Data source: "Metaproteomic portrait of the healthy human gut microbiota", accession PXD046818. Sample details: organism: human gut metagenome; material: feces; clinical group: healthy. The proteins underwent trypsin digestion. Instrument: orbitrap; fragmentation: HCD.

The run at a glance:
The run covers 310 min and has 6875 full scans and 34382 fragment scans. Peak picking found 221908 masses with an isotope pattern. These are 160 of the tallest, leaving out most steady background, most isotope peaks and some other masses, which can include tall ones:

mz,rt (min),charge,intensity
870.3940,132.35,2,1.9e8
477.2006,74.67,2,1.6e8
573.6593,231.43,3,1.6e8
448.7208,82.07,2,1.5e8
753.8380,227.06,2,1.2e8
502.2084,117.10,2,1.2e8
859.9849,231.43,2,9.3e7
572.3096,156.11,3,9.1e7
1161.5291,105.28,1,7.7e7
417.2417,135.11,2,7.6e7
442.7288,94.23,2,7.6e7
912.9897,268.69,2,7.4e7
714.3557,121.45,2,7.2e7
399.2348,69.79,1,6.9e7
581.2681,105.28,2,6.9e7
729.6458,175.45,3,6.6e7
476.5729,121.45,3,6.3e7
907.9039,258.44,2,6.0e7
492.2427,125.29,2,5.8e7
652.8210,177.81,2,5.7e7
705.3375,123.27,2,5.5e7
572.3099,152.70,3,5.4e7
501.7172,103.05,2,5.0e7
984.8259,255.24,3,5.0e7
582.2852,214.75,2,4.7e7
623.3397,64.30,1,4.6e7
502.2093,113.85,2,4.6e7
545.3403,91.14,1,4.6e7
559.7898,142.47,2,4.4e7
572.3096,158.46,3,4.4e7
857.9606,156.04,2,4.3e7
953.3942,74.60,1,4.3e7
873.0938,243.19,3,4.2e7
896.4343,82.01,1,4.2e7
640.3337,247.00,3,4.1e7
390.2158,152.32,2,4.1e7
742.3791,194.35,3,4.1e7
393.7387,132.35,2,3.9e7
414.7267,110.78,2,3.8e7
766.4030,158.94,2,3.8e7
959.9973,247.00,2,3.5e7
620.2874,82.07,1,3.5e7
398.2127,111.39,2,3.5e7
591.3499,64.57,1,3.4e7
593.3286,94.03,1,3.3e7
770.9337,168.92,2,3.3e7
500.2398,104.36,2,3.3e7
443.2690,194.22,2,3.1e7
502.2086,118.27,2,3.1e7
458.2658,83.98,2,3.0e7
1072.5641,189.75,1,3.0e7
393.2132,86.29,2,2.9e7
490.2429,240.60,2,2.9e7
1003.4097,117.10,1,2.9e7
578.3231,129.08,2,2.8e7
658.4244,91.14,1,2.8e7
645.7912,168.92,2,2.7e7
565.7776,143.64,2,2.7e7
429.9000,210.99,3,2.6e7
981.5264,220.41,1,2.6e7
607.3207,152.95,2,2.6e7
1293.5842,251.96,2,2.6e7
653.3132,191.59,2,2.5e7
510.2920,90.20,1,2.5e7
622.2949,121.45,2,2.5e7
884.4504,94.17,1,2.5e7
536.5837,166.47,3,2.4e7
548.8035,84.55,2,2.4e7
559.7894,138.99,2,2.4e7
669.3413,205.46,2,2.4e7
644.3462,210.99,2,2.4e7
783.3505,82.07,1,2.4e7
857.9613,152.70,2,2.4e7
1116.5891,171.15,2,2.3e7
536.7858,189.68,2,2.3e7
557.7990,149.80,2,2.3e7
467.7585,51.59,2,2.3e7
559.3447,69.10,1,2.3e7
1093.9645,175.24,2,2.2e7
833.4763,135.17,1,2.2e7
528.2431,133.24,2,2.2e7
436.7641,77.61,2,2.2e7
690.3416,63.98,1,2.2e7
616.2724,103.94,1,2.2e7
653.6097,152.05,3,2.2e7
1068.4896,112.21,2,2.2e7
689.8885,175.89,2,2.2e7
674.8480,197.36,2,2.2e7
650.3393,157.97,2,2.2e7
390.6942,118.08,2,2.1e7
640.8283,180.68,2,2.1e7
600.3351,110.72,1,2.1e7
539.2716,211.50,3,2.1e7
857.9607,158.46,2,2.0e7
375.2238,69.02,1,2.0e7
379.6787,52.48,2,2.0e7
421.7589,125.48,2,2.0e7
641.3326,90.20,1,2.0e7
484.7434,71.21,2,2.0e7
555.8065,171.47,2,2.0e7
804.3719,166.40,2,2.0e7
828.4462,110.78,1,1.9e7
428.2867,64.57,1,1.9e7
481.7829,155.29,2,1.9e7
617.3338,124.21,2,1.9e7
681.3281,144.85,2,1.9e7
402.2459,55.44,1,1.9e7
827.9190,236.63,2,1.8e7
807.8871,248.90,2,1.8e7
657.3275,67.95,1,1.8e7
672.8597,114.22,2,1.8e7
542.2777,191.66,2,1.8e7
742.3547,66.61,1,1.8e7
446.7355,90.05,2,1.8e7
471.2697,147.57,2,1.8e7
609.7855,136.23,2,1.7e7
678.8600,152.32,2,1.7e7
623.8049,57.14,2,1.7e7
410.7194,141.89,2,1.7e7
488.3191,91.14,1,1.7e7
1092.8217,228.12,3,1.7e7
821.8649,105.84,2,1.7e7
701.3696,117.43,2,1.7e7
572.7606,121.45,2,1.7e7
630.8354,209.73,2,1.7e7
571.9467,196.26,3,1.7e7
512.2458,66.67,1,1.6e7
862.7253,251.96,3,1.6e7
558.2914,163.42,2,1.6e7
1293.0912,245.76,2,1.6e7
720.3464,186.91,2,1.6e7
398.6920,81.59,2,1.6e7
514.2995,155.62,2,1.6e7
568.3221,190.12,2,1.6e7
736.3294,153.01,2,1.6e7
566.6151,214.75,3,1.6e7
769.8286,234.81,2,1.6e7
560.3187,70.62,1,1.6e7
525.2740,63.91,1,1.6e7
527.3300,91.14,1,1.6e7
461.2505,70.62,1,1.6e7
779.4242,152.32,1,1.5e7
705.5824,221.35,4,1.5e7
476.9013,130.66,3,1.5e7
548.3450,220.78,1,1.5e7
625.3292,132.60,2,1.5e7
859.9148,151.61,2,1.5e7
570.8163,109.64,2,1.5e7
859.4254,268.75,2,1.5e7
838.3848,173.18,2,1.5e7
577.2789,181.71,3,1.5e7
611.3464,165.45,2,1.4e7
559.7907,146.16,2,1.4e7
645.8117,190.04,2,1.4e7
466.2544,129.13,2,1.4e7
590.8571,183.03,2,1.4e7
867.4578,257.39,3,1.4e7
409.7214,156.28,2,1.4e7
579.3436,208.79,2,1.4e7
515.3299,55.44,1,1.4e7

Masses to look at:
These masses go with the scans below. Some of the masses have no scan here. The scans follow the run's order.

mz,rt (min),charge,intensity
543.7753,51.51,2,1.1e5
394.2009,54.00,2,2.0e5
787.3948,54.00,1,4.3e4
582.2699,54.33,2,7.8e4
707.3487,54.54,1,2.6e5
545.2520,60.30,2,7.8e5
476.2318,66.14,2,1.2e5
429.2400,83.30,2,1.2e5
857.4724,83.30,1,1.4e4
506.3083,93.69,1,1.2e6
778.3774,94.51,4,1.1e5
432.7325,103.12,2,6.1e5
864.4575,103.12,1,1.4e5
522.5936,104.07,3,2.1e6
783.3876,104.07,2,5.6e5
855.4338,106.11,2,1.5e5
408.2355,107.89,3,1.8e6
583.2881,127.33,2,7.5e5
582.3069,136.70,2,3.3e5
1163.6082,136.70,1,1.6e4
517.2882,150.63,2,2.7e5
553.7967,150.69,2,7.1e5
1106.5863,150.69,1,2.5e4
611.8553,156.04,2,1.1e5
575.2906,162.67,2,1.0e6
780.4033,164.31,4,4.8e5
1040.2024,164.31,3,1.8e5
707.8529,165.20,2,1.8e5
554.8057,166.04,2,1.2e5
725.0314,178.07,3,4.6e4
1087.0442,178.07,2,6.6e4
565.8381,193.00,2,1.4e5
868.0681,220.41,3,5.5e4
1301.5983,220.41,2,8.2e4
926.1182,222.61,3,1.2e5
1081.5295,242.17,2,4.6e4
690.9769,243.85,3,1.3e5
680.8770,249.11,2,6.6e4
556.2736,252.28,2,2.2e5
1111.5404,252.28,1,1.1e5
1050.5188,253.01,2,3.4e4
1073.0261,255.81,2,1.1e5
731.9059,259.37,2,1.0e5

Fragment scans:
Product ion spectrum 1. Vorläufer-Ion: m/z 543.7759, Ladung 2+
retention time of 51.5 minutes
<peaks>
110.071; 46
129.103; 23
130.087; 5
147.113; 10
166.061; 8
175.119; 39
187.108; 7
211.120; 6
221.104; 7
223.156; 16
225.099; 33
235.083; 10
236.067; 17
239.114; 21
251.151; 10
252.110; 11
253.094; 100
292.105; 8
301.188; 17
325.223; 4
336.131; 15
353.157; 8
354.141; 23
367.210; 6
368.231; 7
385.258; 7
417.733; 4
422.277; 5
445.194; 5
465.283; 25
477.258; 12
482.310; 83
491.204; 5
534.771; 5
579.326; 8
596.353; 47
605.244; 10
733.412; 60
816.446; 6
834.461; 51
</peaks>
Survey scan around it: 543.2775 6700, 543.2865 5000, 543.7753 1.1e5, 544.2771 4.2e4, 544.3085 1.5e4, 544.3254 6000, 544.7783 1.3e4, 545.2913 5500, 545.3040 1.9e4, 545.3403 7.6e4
Potential peptides:
1. DHTHNPPIR	99%
Fragment ions:
175.119  y1+
385.258  y3+
482.310  y4+
596.353  y5+
733.412  y6+
367.210  y6++
834.461  y7+
417.733  y7++
253.094  b2+
354.141  b3+
491.204  b4+
605.244  b5+
368.231  y3-NH3+
465.283  y4-NH3+
579.326  y5-NH3+
816.446  y7-H2O+
477.258  y8-H2O++
235.083  b2-H2O+
336.131  b3-H2O+
225.099  a2+
534.771  parent-H2O++
211.120  int. HT-CO
221.104  int. HT-H2O
239.114  int. HT
252.110  int. HN
353.157  int. THN
110.071  H immonium

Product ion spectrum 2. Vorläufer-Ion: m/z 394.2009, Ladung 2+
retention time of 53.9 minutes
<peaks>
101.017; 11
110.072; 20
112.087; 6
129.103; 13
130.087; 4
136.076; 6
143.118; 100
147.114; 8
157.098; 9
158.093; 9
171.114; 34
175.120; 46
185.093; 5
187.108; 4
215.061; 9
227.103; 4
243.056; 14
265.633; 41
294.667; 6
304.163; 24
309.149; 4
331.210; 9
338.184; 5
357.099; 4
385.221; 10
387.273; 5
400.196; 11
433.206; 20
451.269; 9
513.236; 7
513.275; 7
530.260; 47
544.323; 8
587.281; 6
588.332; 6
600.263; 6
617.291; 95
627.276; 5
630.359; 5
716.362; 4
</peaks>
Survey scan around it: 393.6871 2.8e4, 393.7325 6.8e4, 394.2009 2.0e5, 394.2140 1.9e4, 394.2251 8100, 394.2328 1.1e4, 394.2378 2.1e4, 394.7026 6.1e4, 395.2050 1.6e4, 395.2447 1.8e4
Potential peptides:
1. AVSPEER	99%
Fragment ions:
175.120  y1+
304.163  y2+
433.206  y3+
530.260  y4+
265.633  y4++
617.291  y5+
309.149  y5++
716.362  y6+
171.114  b2+
158.093  y1-NH3+
513.236  y4-NH3+
600.263  y5-NH3+
143.118  a2+
157.098  int. SP-CO
185.093  int. SP
187.108  int. VS
227.103  int. PE
112.087  R-NH3 immonium

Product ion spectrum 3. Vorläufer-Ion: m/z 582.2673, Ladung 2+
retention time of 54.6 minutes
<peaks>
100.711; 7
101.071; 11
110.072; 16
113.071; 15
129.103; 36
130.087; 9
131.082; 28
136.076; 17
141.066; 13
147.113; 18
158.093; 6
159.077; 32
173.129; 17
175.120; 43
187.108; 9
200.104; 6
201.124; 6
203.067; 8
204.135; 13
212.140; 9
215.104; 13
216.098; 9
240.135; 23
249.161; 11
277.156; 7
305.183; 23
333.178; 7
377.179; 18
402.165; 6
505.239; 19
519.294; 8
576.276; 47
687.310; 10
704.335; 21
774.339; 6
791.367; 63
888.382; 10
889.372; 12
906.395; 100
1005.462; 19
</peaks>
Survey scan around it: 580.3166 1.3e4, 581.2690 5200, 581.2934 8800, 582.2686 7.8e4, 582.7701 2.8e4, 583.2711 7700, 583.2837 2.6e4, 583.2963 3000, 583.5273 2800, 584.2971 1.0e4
Potential peptides:
1. GTVDSQAQSDR	99%
Fragment ions:
175.120  y1+
377.179  y3+
505.239  y4+
576.276  y5+
704.335  y6+
791.367  y7+
906.395  y8+
1005.462  y9+
159.077  b2+
158.093  y1-NH3+
687.310  y6-NH3+
774.339  y7-NH3+
888.382  y8-H2O+
889.372  y8-NH3+
141.066  b2-H2O+
240.135  b3-H2O+
131.082  a2+
173.129  int. TV-CO
187.108  int. VD-CO
200.104  int. QA
201.124  int. TV
203.067  int. DS
215.104  int. VD
216.098  int. SQ
402.165  int. DSQA
101.071  Q immonium

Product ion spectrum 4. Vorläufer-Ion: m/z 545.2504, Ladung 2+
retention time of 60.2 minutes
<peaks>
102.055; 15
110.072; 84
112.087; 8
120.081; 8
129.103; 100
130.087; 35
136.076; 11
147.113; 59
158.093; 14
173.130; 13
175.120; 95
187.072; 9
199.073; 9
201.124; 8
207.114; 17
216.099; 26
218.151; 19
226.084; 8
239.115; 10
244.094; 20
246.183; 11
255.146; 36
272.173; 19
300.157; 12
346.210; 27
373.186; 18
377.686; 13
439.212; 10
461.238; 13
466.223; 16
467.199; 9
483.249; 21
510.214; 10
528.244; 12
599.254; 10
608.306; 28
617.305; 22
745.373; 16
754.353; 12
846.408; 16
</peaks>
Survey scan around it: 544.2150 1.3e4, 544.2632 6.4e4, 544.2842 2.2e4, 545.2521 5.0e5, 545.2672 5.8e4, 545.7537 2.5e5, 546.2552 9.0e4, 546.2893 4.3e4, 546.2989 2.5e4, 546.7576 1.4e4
Potential peptides:
1. NETHFDAGAK	99%
Fragment ions:
147.113  y1+
218.151  y2+
346.210  y4+
461.238  y5+
608.306  y6+
745.373  y7+
373.186  y7++
846.408  y8+
244.094  b2+
129.103  y1-H2O+
130.087  y1-NH3+
201.124  y2-NH3+
226.084  b2-H2O+
216.099  a2+
187.072  int. DA
239.115  int. TH
102.055  E immonium
110.072  H immonium
120.081  F immonium

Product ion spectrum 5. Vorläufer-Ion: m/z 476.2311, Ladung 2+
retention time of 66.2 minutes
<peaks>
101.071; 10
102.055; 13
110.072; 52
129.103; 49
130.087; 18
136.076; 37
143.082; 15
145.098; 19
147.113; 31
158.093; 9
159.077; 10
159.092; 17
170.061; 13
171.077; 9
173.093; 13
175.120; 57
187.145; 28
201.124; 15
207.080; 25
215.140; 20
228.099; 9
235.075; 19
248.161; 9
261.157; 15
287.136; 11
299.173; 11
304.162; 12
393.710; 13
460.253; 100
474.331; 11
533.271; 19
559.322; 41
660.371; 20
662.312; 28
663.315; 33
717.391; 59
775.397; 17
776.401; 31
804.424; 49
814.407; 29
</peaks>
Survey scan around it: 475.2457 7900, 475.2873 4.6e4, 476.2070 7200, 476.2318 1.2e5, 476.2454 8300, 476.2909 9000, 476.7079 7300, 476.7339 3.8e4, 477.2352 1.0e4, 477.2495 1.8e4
Potential peptides:
1. M(ox)SGTVGVER	99%
Fragment ions:
175.120  y1+
304.162  y2+
460.253  y4+
559.322  y5+
660.371  y6+
717.391  y7+
804.424  y8+
235.075  b2+
158.093  y1-NH3+
287.136  y2-NH3+
393.710  y8-H2O++
171.077  b2-CH4SO+
228.099  b3-CH4SO+
207.080  a2+
159.077  int. GT
201.124  int. TV
102.055  E immonium

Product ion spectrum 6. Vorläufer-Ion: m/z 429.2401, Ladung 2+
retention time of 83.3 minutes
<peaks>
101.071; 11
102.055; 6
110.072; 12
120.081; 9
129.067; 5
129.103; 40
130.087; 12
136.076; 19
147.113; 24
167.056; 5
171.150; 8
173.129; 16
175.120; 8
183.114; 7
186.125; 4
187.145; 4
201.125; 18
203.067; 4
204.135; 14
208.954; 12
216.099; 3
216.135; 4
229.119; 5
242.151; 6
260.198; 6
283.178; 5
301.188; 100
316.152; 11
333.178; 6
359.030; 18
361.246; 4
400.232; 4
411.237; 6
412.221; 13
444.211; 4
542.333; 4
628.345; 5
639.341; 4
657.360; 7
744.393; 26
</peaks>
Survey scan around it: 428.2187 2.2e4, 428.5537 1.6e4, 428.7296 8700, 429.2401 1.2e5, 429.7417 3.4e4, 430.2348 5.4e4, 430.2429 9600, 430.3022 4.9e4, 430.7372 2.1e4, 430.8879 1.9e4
Potential peptides:
1. ISDLQPGK	95%
Fragment ions:
147.113  y1+
204.135  y2+
301.188  y3+
542.333  y5+
657.360  y6+
744.393  y7+
201.125  b2+
316.152  b3+
129.103  y1-H2O+
130.087  y1-NH3+
186.125  y2-H2O+
283.178  y3-H2O+
411.237  y4-H2O+
412.221  y4-NH3+
183.114  b2-H2O+
173.129  a2+
203.067  int. SD
229.119  int. DL
242.151  int. LQ
444.211  int. SDLQ
101.071  Q immonium

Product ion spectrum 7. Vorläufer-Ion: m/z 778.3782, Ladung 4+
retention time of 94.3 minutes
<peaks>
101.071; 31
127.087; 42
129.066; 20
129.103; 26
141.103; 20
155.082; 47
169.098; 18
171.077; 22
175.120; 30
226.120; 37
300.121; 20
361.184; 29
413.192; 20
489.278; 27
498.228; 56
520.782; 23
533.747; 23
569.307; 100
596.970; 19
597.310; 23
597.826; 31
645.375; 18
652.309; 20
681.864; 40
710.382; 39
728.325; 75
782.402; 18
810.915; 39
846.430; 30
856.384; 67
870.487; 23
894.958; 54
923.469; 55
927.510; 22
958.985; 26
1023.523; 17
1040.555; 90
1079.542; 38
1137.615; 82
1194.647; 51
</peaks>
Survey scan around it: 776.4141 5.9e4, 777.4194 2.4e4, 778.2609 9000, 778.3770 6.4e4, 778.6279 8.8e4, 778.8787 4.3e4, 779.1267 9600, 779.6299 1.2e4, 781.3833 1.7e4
Potential peptides:
1. GAP(ox)GEKGEGGPP(ox)GAAGPAGGSGPAGPP(ox)GPQGVKGER	55%
Fragment ions:
175.120  y1+
361.184  y3+
489.278  y4+
645.375  y6+
870.487  y8+
927.510  y9+
1040.555  y10+
520.782  y10++
1137.615  y11+
569.307  y11++
681.864  y14++
710.382  y15++
782.402  y17++
810.915  y18++
846.430  y19++
894.958  y20++
596.970  y20+++
923.469  y21++
958.985  y22++
1079.542  y25++
129.066  b2+
856.384  b10+
533.747  b12++
1023.523  y10-NH3+
101.071  a2+
127.087  int. GP-CO
141.103  int. PA-CO
155.082  int. GP
169.098  int. PA
171.077  int. P(ox)G
226.120  int. PQ
300.121  int. P(ox)GE
597.310  y20+++ iso1

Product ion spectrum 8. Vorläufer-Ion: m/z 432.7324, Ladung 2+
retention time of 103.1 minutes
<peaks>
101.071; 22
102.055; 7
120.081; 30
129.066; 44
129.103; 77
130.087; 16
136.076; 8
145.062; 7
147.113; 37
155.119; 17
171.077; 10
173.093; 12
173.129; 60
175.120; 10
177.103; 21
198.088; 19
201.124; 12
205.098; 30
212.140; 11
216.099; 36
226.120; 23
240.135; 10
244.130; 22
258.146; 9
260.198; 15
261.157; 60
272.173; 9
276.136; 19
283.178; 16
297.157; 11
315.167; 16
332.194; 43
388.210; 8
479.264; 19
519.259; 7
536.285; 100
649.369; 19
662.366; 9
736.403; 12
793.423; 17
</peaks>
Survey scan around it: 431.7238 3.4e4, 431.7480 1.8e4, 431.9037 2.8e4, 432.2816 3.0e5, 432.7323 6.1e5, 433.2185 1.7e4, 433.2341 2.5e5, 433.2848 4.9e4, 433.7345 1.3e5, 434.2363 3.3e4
Potential peptides:
1. AGSLGFANK	99%
Fragment ions:
147.113  y1+
261.157  y2+
332.194  y3+
479.264  y4+
240.135  y4++
536.285  y5+
649.369  y6+
736.403  y7+
793.423  y8+
129.066  b2+
216.099  b3+
129.103  y1-H2O+
130.087  y1-NH3+
244.130  y2-NH3+
315.167  y3-NH3+
519.259  y5-NH3+
388.210  y8-H2O++
198.088  b3-H2O+
101.071  a2+
145.062  int. GS
173.129  int. SL-CO
177.103  int. GF-CO
201.124  int. SL
205.098  int. GF
258.146  int. GSL
276.136  int. GFA
120.081  F immonium

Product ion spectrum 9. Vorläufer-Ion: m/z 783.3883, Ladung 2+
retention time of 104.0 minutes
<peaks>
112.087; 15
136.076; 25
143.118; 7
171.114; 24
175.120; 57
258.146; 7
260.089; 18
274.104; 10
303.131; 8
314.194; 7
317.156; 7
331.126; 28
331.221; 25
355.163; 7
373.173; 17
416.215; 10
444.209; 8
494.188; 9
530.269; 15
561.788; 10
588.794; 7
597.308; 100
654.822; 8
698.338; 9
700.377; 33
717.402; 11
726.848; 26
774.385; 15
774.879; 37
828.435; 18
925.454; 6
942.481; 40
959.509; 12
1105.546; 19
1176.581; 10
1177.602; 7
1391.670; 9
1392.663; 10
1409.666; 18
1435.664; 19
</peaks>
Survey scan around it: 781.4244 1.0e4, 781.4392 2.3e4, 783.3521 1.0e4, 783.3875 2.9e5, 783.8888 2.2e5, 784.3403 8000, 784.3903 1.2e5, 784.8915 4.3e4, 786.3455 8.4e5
Potential peptides:
1. IGSDAYNQGLSERR	99%
Fragment ions:
175.120  y1+
331.221  y2+
717.402  y6+
959.509  y8+
561.788  y9++
597.308  y10++
654.822  y11++
698.338  y12++
726.848  y13++
171.114  b2+
258.146  b3+
373.173  b4+
444.209  b5+
1391.670  b13+
314.194  y2-NH3+
530.269  y4-NH3+
700.377  y6-NH3+
828.435  y7-NH3+
942.481  y8-NH3+
1105.546  y9-NH3+
1176.581  y10-NH3+
588.794  y10-NH3++
1435.664  y13-NH3+
355.163  b4-H2O+
143.118  a2+
416.215  a5+
774.385  parent-H2O++
774.879  parent-NH3++
260.089  int. GSD
274.104  int. SDA
331.126  int. GSDA
112.087  R-NH3 immonium
136.076  Y immonium
1392.663  b13+ iso1

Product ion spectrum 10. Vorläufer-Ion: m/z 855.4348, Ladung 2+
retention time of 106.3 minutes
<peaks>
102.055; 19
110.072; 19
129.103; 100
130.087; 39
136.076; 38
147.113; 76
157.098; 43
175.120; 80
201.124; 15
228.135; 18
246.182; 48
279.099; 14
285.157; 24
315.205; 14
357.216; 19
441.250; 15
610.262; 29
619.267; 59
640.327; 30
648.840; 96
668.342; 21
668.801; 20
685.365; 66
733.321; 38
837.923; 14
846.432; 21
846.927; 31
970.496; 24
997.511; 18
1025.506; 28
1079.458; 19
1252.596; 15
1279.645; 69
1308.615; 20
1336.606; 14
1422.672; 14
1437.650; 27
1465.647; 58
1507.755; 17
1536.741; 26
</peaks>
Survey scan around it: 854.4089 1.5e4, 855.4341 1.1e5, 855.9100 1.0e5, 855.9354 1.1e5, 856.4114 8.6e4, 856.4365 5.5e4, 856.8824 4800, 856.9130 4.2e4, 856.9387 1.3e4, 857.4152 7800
Potential peptides:
1. GVAGEP(ox)GRDGLP(ox)GGP(ox)GLR	70%
Fragment ions:
175.120  y1+
685.365  y7+
970.496  y10+
648.840  y13++
157.098  b2+
228.135  b3+
285.157  b4+
1025.506  b11+
1252.596  b14+
1422.672  b16+
441.250  y4-NH3+
668.342  y7-NH3+
1279.645  y13-NH3+
640.327  y13-NH3++
1536.741  y16-NH3+
129.103  a2+
997.511  a11+
846.432  parent-H2O++
846.927  parent-NH3++
102.055  E immonium

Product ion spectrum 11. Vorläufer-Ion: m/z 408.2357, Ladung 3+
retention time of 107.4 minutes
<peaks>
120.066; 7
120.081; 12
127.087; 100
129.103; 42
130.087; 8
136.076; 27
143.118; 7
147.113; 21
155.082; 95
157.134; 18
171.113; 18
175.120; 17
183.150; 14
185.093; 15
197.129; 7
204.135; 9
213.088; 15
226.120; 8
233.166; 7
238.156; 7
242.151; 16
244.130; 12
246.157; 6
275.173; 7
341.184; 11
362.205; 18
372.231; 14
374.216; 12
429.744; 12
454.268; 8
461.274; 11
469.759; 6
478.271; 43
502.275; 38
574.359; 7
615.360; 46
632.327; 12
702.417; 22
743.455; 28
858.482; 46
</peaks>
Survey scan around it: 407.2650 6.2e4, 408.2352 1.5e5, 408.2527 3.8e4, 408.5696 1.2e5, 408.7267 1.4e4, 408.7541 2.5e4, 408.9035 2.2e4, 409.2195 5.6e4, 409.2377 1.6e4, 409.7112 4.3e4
Potential peptides:
1. GPLPDKLQQAR	99%
Fragment ions:
175.120  y1+
246.157  y2+
374.216  y3+
502.275  y4+
615.360  y5+
743.455  y6+
372.231  y6++
858.482  y7+
429.744  y7++
478.271  y8++
155.082  b2+
469.759  y8-NH3++
127.087  a2+
185.093  int. PD-CO
213.088  int. PD
242.151  int. LQ
244.130  int. DK
341.184  int. PDK
454.268  int. LPDK

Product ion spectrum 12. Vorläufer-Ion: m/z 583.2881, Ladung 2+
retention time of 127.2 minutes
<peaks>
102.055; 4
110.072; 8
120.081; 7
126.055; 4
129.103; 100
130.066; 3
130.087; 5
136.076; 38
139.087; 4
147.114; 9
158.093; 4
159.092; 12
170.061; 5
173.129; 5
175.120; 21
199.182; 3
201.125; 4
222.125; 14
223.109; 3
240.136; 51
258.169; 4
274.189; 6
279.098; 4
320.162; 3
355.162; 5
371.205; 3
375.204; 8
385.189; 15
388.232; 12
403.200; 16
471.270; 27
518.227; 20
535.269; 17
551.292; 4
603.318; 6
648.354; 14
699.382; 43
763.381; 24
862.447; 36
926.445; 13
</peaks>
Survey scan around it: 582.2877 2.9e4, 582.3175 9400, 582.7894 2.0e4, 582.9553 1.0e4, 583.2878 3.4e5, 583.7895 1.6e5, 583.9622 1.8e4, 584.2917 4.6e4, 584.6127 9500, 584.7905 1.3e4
Potential peptides:
1. (pyro)-QKYDIM(ox)NVR	99%
Fragment ions:
175.120  y1+
274.189  y2+
388.232  y3+
535.269  y4+
648.354  y5+
763.381  y6+
926.445  y7+
240.136  b2+
403.200  b3+
518.227  b4+
158.093  y1-NH3+
371.205  y3-NH3+
471.270  y4-CH4SO+
699.382  y6-CH4SO+
862.447  y7-CH4SO+
222.125  b2-H2O+
223.109  b2-NH3+
385.189  b3-H2O+
375.204  a3+
551.292  parent-CH4SO++
279.098  int. YD
136.076  Y immonium

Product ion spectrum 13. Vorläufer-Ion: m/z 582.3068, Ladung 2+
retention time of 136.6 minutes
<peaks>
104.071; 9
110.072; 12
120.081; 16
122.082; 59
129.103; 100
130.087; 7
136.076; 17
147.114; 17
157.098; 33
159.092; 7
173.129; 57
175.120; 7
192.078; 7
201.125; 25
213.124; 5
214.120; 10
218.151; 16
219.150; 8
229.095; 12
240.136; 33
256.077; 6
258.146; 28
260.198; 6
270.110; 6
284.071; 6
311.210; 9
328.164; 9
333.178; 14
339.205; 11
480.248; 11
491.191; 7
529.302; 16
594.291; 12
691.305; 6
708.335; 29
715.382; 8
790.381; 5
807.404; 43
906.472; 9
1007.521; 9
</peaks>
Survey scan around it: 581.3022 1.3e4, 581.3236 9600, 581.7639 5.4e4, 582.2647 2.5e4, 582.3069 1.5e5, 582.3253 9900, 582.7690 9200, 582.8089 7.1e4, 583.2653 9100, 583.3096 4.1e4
Potential peptides:
1. GVTVVNNFDAK	99%
Fragment ions:
147.114  y1+
218.151  y2+
333.178  y3+
480.248  y4+
594.291  y5+
708.335  y6+
807.404  y7+
906.472  y8+
1007.521  y9+
157.098  b2+
258.146  b3+
130.087  y1-NH3+
201.125  y2-NH3+
691.305  y6-NH3+
790.381  y7-NH3+
240.136  b3-H2O+
339.205  b4-H2O+
129.103  a2+
214.120  int. VN
229.095  int. NN
328.164  int. VNN
491.191  int. NNFD
120.081  F immonium

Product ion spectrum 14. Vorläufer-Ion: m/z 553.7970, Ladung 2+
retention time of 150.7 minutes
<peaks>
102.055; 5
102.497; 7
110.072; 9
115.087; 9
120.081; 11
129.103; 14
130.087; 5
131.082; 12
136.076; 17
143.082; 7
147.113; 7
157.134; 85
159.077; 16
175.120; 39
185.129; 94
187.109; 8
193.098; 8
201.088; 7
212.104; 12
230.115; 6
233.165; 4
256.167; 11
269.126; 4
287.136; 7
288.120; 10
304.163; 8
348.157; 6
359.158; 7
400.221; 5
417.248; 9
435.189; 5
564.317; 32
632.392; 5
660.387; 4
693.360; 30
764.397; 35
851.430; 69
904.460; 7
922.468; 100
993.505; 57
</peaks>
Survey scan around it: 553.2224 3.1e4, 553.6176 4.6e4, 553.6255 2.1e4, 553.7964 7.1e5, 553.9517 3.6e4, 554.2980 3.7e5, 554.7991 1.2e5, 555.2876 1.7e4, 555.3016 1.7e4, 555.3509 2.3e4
Potential peptides:
1. LAASAEFIER	99%
Fragment ions:
175.120  y1+
304.163  y2+
417.248  y3+
564.317  y4+
693.360  y5+
764.397  y6+
851.430  y7+
922.468  y8+
993.505  y9+
185.129  b2+
256.167  b3+
287.136  y2-NH3+
400.221  y3-NH3+
904.460  y8-H2O+
157.134  a2+
115.087  int. AA-CO
131.082  int. AS-CO
143.082  int. AA
159.077  int. AS
201.088  int. AE
212.104  int. AAS-H2O
230.115  int. AAS
288.120  int. SAE
348.157  int. AEF
359.158  int. ASAE
435.189  int. SAEF
102.055  E immonium
120.081  F immonium

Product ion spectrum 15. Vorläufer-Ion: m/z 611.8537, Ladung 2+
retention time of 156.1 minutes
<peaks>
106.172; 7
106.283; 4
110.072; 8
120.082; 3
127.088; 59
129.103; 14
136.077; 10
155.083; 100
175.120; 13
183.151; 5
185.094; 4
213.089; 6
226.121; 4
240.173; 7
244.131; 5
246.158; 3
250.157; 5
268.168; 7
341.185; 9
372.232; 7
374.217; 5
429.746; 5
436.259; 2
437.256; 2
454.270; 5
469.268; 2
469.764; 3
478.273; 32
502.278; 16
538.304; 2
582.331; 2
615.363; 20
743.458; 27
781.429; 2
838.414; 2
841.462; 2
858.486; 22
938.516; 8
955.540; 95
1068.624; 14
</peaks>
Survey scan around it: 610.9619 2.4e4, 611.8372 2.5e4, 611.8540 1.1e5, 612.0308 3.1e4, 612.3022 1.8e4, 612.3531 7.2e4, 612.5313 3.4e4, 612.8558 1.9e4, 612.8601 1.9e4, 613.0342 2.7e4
The same neutral mass as scan 11, at another charge, but 49 min later. The peaks in common include scan 11's y3+, y4+, y5+, y6+, y6++, y7+, y7++ and y8++.
Potential peptides:
1. GPLPDKLQQAR	99%
Fragment ions:
175.120  y1+
246.158  y2+
374.217  y3+
502.278  y4+
615.363  y5+
743.458  y6+
372.232  y6++
858.486  y7+
429.746  y7++
955.540  y8+
478.273  y8++
1068.624  y9+
155.083  b2+
268.168  b3+
841.462  y7-NH3+
938.516  y8-NH3+
469.268  y8-H2O++
469.764  y8-NH3++
250.157  b3-H2O+
127.088  a2+
240.173  a3+
185.094  int. PD-CO
213.089  int. PD
244.131  int. DK
341.185  int. PDK
454.270  int. LPDK
582.331  int. PDKLQ

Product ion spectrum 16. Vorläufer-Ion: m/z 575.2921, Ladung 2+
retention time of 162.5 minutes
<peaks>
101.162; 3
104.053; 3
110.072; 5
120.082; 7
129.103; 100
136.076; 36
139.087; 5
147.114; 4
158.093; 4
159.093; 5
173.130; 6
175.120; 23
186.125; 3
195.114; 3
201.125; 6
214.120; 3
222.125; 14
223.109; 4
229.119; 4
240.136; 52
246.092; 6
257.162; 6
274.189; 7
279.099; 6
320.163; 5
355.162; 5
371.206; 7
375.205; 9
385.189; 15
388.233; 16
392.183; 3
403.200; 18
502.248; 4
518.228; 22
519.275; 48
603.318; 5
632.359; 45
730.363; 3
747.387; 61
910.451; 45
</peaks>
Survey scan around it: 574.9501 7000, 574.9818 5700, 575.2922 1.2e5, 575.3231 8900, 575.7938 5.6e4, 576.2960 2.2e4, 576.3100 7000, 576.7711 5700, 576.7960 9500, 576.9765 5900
Against scan 12, this peptide measures about 15.99 Da lighter. Recurring here: that scan's b2+, b3+, b4+, y1+, y2+ and y3+. Moved by the same mass: that scan's y4+ to 519.275, y5+ to 632.359, y6+ to 747.387, y7+ to 910.451.
Potential peptides:
1. (pyro)-QKYDIMNVR	99%
Fragment ions:
175.120  y1+
274.189  y2+
388.233  y3+
519.275  y4+
632.359  y5+
747.387  y6+
910.451  y7+
240.136  b2+
403.200  b3+
518.228  b4+
158.093  y1-NH3+
257.162  y2-NH3+
371.206  y3-NH3+
502.248  y4-NH3+
730.363  y6-NH3+
222.125  b2-H2O+
223.109  b2-NH3+
385.189  b3-H2O+
375.205  a3+
186.125  int. NV-CO
201.125  int. DI-CO
214.120  int. NV
229.119  int. DI
246.092  int. MN
279.099  int. YD
392.183  int. YDI
104.053  M immonium
136.076  Y immonium

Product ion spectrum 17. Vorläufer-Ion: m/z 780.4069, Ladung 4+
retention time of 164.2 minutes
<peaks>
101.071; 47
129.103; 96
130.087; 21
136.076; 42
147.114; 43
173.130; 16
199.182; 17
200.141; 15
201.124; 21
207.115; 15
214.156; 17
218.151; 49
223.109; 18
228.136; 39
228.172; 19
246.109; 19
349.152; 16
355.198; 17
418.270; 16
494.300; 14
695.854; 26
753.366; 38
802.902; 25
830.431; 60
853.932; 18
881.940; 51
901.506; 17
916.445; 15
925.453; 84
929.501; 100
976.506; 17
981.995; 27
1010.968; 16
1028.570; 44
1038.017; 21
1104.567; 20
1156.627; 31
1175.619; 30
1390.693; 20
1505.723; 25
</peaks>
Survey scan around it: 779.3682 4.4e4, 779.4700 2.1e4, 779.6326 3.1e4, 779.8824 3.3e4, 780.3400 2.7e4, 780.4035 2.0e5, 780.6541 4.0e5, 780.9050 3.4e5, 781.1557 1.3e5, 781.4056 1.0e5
Potential peptides:
1. VKVETTDGVVQLSGTVDSQAQSDRAESIAK	99%
Fragment ions:
147.114  y1+
218.151  y2+
418.270  y4+
976.506  y9+
1104.567  y10+
1175.619  y11+
1390.693  y13+
695.854  y13++
1505.723  y14+
753.366  y14++
802.902  y15++
881.940  y17++
925.453  y18++
981.995  y19++
228.172  b2+
830.431  b8+
929.501  b9+
1028.570  b10+
1156.627  b11+
129.103  y1-H2O+
130.087  y1-NH3+
200.141  y2-H2O+
201.124  y2-NH3+
916.445  y18-H2O++
901.506  a9+
228.136  int. VQ
246.109  int. SGT
101.071  Q immonium

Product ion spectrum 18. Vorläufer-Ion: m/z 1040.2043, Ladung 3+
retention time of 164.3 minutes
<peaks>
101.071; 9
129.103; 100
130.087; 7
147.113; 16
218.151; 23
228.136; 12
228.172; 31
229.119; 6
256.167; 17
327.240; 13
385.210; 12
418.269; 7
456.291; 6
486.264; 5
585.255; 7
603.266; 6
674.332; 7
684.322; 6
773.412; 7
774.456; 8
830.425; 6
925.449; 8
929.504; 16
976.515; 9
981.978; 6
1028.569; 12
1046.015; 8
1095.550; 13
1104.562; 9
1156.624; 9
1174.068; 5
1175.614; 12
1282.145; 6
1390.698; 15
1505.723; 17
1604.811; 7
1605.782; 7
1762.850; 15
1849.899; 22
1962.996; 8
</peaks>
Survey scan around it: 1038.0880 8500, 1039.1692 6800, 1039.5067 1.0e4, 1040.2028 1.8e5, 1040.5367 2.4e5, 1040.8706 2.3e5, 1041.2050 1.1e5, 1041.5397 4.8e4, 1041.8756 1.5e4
The same neutral mass as scan 17, at another charge and at about the same time. Shared peaks include that scan's y4+, y9+, y10+, y11+, y13+, y14+, y18++ and y19++.
Potential peptides:
1. VKVETTDGVVQLSGTVDSQAQSDRAESIAK	99%
Fragment ions:
147.113  y1+
218.151  y2+
418.269  y4+
774.456  y7+
976.515  y9+
1104.562  y10+
1175.614  y11+
1390.698  y13+
1505.723  y14+
1604.811  y15+
1762.850  y17+
1849.899  y18+
925.449  y18++
1962.996  y19+
981.978  y19++
1046.015  y20++
1095.550  y21++
228.172  b2+
327.240  b3+
456.291  b4+
773.412  b7+
830.425  b8+
929.504  b9+
1028.569  b10+
1156.624  b11+
129.103  y1-H2O+
130.087  y1-NH3+
228.136  int. VQ
229.119  int. VE
256.167  int. GVV
101.071  Q immonium

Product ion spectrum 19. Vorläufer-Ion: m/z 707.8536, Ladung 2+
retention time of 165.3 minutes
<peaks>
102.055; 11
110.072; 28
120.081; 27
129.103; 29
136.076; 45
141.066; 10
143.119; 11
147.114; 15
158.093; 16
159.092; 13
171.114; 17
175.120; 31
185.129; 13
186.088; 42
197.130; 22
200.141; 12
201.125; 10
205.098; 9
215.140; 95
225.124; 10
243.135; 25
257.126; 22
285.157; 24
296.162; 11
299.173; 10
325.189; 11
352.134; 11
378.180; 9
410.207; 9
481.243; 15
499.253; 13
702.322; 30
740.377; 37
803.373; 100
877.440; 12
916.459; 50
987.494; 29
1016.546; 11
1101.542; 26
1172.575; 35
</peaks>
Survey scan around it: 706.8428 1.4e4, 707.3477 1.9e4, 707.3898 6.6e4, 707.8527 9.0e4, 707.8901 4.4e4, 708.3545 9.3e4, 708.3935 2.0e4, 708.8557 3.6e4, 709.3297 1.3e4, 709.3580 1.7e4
Potential peptides: unassigned

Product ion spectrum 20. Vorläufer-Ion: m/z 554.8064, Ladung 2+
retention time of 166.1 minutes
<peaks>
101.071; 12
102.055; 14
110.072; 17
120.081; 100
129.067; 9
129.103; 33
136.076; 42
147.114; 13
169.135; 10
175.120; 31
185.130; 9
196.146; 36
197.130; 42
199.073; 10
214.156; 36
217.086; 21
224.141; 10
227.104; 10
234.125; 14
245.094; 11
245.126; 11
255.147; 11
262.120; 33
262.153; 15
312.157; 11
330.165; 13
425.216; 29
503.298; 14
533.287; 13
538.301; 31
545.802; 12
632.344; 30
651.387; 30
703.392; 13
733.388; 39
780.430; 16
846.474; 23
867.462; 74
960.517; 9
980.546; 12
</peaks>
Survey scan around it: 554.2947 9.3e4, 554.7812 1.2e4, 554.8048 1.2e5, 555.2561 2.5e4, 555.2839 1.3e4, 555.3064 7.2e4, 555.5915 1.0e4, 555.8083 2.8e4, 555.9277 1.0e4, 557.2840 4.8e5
Potential peptides:
1. QLSELIYSR	99%
Fragment ions:
175.120  y1+
262.153  y2+
425.216  y3+
538.301  y4+
651.387  y5+
780.430  y6+
867.462  y7+
980.546  y8+
245.126  y2-NH3+
224.141  b2-H2O+
312.157  b3-NH3+
101.071  a1+
214.156  a2+
545.802  parent-H2O++
330.165  int. LSE
102.055  E immonium
136.076  Y immonium
Looks chimeric with: FNLTEIQSR, 2+, precursor 554.29. Ions: b2+ 262.120, y4+ 503.298, y5+ 632.344, y6+ 733.388, y7+ 846.474, y8+ 960.517

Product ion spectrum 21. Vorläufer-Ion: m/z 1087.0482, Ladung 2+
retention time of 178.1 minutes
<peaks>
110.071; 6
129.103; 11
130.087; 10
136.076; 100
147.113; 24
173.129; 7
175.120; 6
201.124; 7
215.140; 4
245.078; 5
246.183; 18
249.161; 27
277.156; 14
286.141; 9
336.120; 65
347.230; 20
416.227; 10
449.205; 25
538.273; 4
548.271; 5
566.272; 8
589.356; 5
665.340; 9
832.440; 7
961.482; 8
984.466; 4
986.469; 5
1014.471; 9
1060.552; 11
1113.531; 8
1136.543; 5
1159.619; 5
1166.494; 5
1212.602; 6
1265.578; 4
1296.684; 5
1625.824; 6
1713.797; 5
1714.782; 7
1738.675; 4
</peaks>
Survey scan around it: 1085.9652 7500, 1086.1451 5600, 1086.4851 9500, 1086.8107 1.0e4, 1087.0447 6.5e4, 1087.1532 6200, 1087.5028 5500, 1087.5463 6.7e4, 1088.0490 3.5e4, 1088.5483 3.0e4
Potential peptides:
1. DGYIVTNNHVIEGADEISVK	90%
Fragment ions:
147.113  y1+
246.183  y2+
1060.552  y10+
1159.619  y11+
1296.684  y12+
1625.824  y15+
336.120  b3+
449.205  b4+
548.271  b5+
1014.471  b9+
1113.531  b10+
129.103  y1-H2O+
130.087  y1-NH3+
986.469  a9+
173.129  int. VT-CO
201.124  int. VT
245.078  int. DE
249.161  int. YI-CO
277.156  int. YI
110.071  H immonium
136.076  Y immonium

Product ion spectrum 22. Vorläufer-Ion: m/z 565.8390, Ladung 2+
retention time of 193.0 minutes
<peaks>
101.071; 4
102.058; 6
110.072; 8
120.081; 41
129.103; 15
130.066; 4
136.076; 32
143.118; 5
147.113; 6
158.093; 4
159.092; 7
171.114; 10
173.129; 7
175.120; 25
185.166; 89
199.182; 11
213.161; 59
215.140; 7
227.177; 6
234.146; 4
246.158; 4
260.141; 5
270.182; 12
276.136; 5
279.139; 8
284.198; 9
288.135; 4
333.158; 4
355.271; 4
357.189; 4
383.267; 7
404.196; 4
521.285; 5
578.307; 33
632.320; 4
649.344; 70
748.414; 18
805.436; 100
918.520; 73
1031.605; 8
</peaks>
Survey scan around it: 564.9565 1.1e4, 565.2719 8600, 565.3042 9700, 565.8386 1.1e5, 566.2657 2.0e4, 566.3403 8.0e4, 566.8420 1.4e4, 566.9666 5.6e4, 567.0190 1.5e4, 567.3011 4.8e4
Potential peptides:
1. VLLGVAGFQAR	99%
Fragment ions:
175.120  y1+
246.158  y2+
521.285  y4+
578.307  y5+
649.344  y6+
748.414  y7+
805.436  y8+
918.520  y9+
1031.605  y10+
213.161  b2+
383.267  b4+
158.093  y1-NH3+
357.189  y3-NH3+
632.320  y6-NH3+
185.166  a2+
355.271  a4+
143.118  int. LG-CO
171.114  int. LG
199.182  int. LL-CO
227.177  int. LL
270.182  int. LGV
276.136  int. FQ
284.198  int. LLG
333.158  int. GFQ
404.196  int. AGFQ
101.071  Q immonium
120.081  F immonium

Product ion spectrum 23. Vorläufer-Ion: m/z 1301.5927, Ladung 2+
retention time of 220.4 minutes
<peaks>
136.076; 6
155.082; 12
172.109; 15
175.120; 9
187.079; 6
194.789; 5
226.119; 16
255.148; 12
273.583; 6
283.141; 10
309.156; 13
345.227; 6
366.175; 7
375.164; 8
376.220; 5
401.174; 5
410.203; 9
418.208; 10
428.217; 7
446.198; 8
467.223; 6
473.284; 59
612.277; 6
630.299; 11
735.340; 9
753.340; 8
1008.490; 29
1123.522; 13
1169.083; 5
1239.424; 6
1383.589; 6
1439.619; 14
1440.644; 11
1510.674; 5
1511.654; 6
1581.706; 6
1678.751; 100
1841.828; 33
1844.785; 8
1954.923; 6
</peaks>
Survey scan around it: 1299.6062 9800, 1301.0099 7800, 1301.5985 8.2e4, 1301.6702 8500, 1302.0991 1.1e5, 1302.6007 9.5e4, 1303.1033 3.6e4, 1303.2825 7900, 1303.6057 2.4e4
Potential peptides:
1. YGPGATTIYPAAGGSDDWAYDQGIR	99%
Fragment ions:
175.120  y1+
345.227  y3+
473.284  y4+
1008.490  y8+
1123.522  y9+
1439.619  y13+
1510.674  y14+
1581.706  y15+
1678.751  y16+
1841.828  y17+
1954.923  y18+
375.164  b4+
446.198  b5+
630.299  b7-H2O+
418.208  a5+
155.082  int. GP
226.119  int. PGA
283.141  int. GPGA
428.217  int. PGATT
136.076  Y immonium

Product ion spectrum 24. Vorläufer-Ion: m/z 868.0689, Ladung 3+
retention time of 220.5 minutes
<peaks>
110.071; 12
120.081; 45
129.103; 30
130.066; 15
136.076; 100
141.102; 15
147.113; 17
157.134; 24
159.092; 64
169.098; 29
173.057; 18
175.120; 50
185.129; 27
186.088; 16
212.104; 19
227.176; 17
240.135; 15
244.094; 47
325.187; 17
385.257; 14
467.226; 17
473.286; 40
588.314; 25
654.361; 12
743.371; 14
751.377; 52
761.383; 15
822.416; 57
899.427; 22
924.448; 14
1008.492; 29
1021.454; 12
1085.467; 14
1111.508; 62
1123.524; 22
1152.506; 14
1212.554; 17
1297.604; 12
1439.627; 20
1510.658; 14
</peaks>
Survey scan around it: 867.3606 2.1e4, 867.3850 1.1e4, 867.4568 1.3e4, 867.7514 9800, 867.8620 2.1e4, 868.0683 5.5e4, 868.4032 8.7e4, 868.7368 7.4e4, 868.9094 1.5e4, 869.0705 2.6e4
The same neutral mass as scan 23, at another charge and at about the same time. Recurring here: scan 23's y1+, y4+, y8+, y9+, y13+ and y14+.
Potential peptides:
1. YGPGATTIYPAAGGSDDWAYDQGIR	90%
Fragment ions:
175.120  y1+
473.286  y4+
588.314  y5+
751.377  y6+
822.416  y7+
1008.492  y8+
1123.524  y9+
1439.627  y13+
1510.658  y14+
761.383  b8+
924.448  b9+
743.371  b8-H2O+
141.102  int. PA-CO
169.098  int. PA
186.088  int. QG
212.104  int. GPG
240.135  int. PAA
244.094  int. DQ
136.076  Y immonium
159.092  W immonium

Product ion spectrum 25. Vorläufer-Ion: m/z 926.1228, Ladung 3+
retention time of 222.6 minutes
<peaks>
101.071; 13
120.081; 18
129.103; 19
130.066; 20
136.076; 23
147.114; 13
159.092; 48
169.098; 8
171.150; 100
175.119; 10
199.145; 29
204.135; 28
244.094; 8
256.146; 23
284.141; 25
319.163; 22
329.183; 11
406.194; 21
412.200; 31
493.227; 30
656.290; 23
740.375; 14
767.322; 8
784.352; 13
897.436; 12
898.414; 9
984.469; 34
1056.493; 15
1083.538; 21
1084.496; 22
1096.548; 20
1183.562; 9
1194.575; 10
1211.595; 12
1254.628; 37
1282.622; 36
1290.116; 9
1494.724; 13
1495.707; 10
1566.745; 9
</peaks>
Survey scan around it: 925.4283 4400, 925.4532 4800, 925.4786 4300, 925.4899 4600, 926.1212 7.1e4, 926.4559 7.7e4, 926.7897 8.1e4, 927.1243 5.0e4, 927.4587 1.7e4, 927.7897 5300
Potential peptides:
1. VVGGEEARPNSWPWQVSLQYSSN(deam)GK	99%
Fragment ions:
147.114  y1+
204.135  y2+
319.163  y3+
406.194  y4+
493.227  y5+
656.290  y6+
784.352  y7+
897.436  y8+
984.469  y9+
1083.538  y10+
1211.595  y11+
1494.724  y13+
199.145  b2+
1096.548  b11+
1282.622  b12+
129.103  y1-H2O+
767.322  y7-NH3+
1194.575  y11-NH3+
171.150  a2+
1254.628  a12+
244.094  int. GGE
256.146  int. WP-CO
284.141  int. WP
329.183  int. SLQ
412.200  int. PWQ
101.071  Q immonium
136.076  Y immonium
159.092  W immonium

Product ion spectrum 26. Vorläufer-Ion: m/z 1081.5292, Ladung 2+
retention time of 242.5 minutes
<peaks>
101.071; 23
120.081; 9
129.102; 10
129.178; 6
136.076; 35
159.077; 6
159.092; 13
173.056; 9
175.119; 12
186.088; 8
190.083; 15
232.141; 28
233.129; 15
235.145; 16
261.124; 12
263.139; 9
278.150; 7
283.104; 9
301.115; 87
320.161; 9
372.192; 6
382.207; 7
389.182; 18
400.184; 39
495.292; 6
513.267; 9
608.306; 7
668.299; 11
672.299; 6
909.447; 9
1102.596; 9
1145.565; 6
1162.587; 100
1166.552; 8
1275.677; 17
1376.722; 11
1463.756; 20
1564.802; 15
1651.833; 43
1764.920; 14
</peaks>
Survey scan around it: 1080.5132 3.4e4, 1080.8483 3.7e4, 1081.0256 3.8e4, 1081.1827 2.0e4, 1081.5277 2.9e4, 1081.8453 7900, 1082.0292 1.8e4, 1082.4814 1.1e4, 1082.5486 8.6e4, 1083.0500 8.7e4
Potential peptides:
1. VYGTPYQWGPNLLM(ox)YNTK picked at isotope +1	35%
Fragment ions:
672.299  y5+
263.139  b2+
320.161  b3+
129.102  y1-H2O+
608.306  y5-CH4SO+
1102.596  y10-CH4SO+
235.145  a2+
101.071  Q immonium
136.076  Y immonium
159.092  W immonium

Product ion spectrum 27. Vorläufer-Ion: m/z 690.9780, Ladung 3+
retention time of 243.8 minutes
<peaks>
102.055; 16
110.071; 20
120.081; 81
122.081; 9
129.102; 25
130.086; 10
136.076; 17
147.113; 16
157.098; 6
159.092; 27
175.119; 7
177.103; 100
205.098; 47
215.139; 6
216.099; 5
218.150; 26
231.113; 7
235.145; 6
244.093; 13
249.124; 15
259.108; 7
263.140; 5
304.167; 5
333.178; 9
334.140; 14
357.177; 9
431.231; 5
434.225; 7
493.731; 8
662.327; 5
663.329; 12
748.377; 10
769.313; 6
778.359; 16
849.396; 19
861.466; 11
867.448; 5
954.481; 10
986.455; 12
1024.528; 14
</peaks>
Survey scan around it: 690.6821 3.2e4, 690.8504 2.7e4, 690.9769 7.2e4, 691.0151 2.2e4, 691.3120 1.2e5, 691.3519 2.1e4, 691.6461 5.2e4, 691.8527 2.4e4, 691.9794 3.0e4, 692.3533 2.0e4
Potential peptides:
1. GFEFGVFDWHAN(deam)GTATDAK	98%
Fragment ions:
147.113  y1+
218.150  y2+
333.178  y3+
434.225  y4+
663.329  y7+
778.359  y8+
849.396  y9+
986.455  y10+
493.731  y10++
205.098  b2+
334.140  b3+
129.102  y1-H2O+
130.086  y1-NH3+
177.103  a2+
157.098  int. GV
244.093  int. AN(deam)G
304.167  int. FGV
102.055  E immonium
110.071  H immonium
120.081  F immonium
159.092  W immonium

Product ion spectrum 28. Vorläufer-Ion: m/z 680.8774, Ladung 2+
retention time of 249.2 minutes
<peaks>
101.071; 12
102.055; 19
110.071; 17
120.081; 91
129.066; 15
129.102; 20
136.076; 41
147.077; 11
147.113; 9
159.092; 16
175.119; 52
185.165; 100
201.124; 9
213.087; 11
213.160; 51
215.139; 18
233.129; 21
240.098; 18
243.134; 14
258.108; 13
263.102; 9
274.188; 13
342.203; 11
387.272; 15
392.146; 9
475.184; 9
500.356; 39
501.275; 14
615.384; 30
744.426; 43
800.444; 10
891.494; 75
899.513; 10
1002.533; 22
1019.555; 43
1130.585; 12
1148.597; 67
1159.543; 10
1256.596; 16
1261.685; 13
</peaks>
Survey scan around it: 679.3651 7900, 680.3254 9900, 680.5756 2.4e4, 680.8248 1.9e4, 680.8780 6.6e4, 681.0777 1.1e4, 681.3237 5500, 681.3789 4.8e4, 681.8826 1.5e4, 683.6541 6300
Potential peptides:
1. VLEQFEDLLVR	50%
2. VIEQFEDLLVR	50%
I/L variants: identical fragment masses.
Fragment ions under the best match:
175.119  y1+
274.188  y2+
387.272  y3+
500.356  y4+
615.384  y5+
744.426  y6+
891.494  y7+
1019.555  y8+
1148.597  y9+
1261.685  y10+
213.160  b2+
342.203  b3+
1002.533  y8-NH3+
501.275  y8-H2O++
1130.585  y9-H2O+
185.165  a2+
215.139  int. LE-CO
240.098  int. EQ-H2O
243.134  int. LE
258.108  int. EQ
392.146  int. FED
101.071  Q immonium
102.055  E immonium
120.081  F immonium

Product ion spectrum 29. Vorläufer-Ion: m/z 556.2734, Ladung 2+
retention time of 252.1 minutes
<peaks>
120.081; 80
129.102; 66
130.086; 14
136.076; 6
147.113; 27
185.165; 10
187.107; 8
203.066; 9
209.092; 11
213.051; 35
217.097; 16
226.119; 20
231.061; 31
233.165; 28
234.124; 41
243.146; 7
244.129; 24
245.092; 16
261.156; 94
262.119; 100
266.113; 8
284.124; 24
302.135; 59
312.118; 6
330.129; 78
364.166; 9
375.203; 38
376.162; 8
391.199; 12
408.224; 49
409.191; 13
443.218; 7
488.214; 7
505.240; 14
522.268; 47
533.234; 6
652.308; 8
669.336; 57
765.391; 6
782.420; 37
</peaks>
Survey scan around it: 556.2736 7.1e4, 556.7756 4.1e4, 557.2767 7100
Potential peptides:
1. (fo)-SDVLFNFNK	85%
Fragment ions:
147.113  y1+
261.156  y2+
408.224  y3+
522.268  y4+
669.336  y5+
782.420  y6+
231.061  b2+
330.129  b3+
443.218  b4+
129.102  y1-H2O+
130.086  y1-NH3+
243.146  y2-H2O+
244.129  y2-NH3+
391.199  y3-NH3+
505.240  y4-NH3+
652.308  y5-NH3+
765.391  y6-NH3+
213.051  b2-H2O+
312.118  b3-H2O+
203.066  a2+
302.135  a3+
234.124  int. FN-CO
262.119  int. FN
375.203  int. LFN
376.162  int. NFN
409.191  int. FNF
120.081  F immonium

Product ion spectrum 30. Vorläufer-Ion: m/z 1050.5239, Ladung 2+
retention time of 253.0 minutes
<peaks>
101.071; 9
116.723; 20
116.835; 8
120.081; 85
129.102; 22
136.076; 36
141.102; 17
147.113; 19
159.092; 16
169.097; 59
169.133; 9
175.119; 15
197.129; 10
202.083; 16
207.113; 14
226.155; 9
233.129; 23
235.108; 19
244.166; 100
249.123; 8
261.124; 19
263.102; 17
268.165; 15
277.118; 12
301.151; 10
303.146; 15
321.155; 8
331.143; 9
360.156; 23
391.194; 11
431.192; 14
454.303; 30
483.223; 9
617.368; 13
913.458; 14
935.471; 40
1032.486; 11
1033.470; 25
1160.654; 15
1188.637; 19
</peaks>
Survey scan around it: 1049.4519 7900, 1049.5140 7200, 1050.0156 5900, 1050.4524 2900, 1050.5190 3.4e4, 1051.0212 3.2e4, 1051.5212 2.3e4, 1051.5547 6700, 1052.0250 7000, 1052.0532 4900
Potential peptides: unidentified

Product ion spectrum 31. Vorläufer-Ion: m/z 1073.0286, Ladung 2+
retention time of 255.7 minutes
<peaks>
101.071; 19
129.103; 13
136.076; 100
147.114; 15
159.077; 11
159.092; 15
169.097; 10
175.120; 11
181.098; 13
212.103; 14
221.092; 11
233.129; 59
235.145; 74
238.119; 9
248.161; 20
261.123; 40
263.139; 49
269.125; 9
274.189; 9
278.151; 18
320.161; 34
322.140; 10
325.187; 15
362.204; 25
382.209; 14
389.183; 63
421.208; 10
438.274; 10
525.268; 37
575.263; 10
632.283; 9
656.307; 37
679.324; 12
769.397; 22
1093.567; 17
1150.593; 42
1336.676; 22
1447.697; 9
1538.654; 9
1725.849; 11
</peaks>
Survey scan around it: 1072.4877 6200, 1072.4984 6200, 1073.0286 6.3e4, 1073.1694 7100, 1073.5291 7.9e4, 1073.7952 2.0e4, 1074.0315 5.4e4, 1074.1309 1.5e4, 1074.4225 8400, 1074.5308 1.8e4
Potential peptides:
1. VYGTPYQWGPNLLMYNTK	99%
Fragment ions:
147.114  y1+
248.161  y2+
362.204  y3+
525.268  y4+
656.307  y5+
769.397  y6+
1093.567  y9+
1150.593  y10+
1336.676  y11+
263.139  b2+
320.161  b3+
421.208  b4+
129.103  y1-H2O+
1447.697  y12-NH3+
235.145  a2+
159.077  int. GT
212.103  int. PN
221.092  int. YG
233.129  int. PY-CO
261.123  int. PY
269.125  int. GPN
322.140  int. YGT
325.187  int. PNL
382.209  int. GPNL
389.183  int. PYQ
438.274  int. PNLL
575.263  int. PYQW
632.283  int. PYQWG
101.071  Q immonium
136.076  Y immonium
159.092  W immonium

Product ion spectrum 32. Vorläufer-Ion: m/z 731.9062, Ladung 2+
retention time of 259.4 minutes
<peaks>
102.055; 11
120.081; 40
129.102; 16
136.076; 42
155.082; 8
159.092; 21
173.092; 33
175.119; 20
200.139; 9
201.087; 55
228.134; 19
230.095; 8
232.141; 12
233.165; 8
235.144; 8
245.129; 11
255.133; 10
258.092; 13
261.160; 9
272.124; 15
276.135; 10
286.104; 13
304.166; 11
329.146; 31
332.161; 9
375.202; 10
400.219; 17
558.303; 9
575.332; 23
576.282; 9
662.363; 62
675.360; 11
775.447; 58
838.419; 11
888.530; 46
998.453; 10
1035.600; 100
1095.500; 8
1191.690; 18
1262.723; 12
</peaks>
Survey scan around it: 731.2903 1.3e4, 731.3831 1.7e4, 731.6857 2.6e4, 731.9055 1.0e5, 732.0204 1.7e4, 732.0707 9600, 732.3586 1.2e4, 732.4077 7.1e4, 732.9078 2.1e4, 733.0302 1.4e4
Potential peptides:
1. AEAGVFLISPFVGR	99%
Fragment ions:
175.119  y1+
232.141  y2+
575.332  y5+
662.363  y6+
775.447  y7+
888.530  y8+
1035.600  y9+
1191.690  y11+
1262.723  y12+
201.087  b2+
272.124  b3+
329.146  b4+
558.303  y5-NH3+
173.092  a2+
228.134  int. AGV
233.165  int. FL-CO
245.129  int. PF
261.160  int. FL
304.166  int. GVF
332.161  int. SPF
375.202  int. AGVF
102.055  E immonium
120.081  F immonium

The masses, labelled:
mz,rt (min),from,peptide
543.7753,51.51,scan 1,DHTHNPPIR
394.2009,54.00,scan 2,AVSPEER
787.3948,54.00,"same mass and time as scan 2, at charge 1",AVSPEER
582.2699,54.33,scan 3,GTVDSQAQSDR
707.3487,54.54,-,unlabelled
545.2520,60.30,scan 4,NETHFDAGAK
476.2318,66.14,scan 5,M(ox)SGTVGVER
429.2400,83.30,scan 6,ISDLQPGK
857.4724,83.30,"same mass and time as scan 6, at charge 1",ISDLQPGK
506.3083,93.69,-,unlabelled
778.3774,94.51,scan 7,GAP(ox)GEKGEGGPP(ox)GAAGPAGGSGPAGPP(ox)GPQGVKGER (uncertain)
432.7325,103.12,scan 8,AGSLGFANK
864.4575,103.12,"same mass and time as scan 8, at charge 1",AGSLGFANK
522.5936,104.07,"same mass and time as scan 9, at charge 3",IGSDAYNQGLSERR
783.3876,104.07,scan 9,IGSDAYNQGLSERR
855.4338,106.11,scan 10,GVAGEP(ox)GRDGLP(ox)GGP(ox)GLR (uncertain)
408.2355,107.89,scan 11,GPLPDKLQQAR
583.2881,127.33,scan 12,(pyro)-QKYDIM(ox)NVR
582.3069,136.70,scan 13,GVTVVNNFDAK
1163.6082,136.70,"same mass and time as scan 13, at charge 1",GVTVVNNFDAK
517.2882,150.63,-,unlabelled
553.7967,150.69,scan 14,LAASAEFIER
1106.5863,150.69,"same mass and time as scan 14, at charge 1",LAASAEFIER
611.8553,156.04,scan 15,GPLPDKLQQAR
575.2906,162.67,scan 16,(pyro)-QKYDIMNVR
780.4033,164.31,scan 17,VKVETTDGVVQLSGTVDSQAQSDRAESIAK
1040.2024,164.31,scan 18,VKVETTDGVVQLSGTVDSQAQSDRAESIAK
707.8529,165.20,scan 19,unlabelled
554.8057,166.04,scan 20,QLSELIYSR
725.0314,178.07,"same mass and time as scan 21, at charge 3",DGYIVTNNHVIEGADEISVK
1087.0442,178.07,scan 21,DGYIVTNNHVIEGADEISVK
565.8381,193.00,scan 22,VLLGVAGFQAR
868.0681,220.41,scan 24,YGPGATTIYPAAGGSDDWAYDQGIR
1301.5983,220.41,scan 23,YGPGATTIYPAAGGSDDWAYDQGIR
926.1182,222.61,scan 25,VVGGEEARPNSWPWQVSLQYSSN(deam)GK
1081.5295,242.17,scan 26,VYGTPYQWGPNLLM(ox)YNTK picked at isotope +1 (only a guess)
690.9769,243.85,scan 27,GFEFGVFDWHAN(deam)GTATDAK
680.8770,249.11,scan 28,VLEQFEDLLVR (I or L uncertain)
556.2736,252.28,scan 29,(fo)-SDVLFNFNK
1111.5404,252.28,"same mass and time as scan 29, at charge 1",(fo)-SDVLFNFNK
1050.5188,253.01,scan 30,unlabelled
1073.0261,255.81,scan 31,VYGTPYQWGPNLLMYNTK
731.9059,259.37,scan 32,AEAGVFLISPFVGR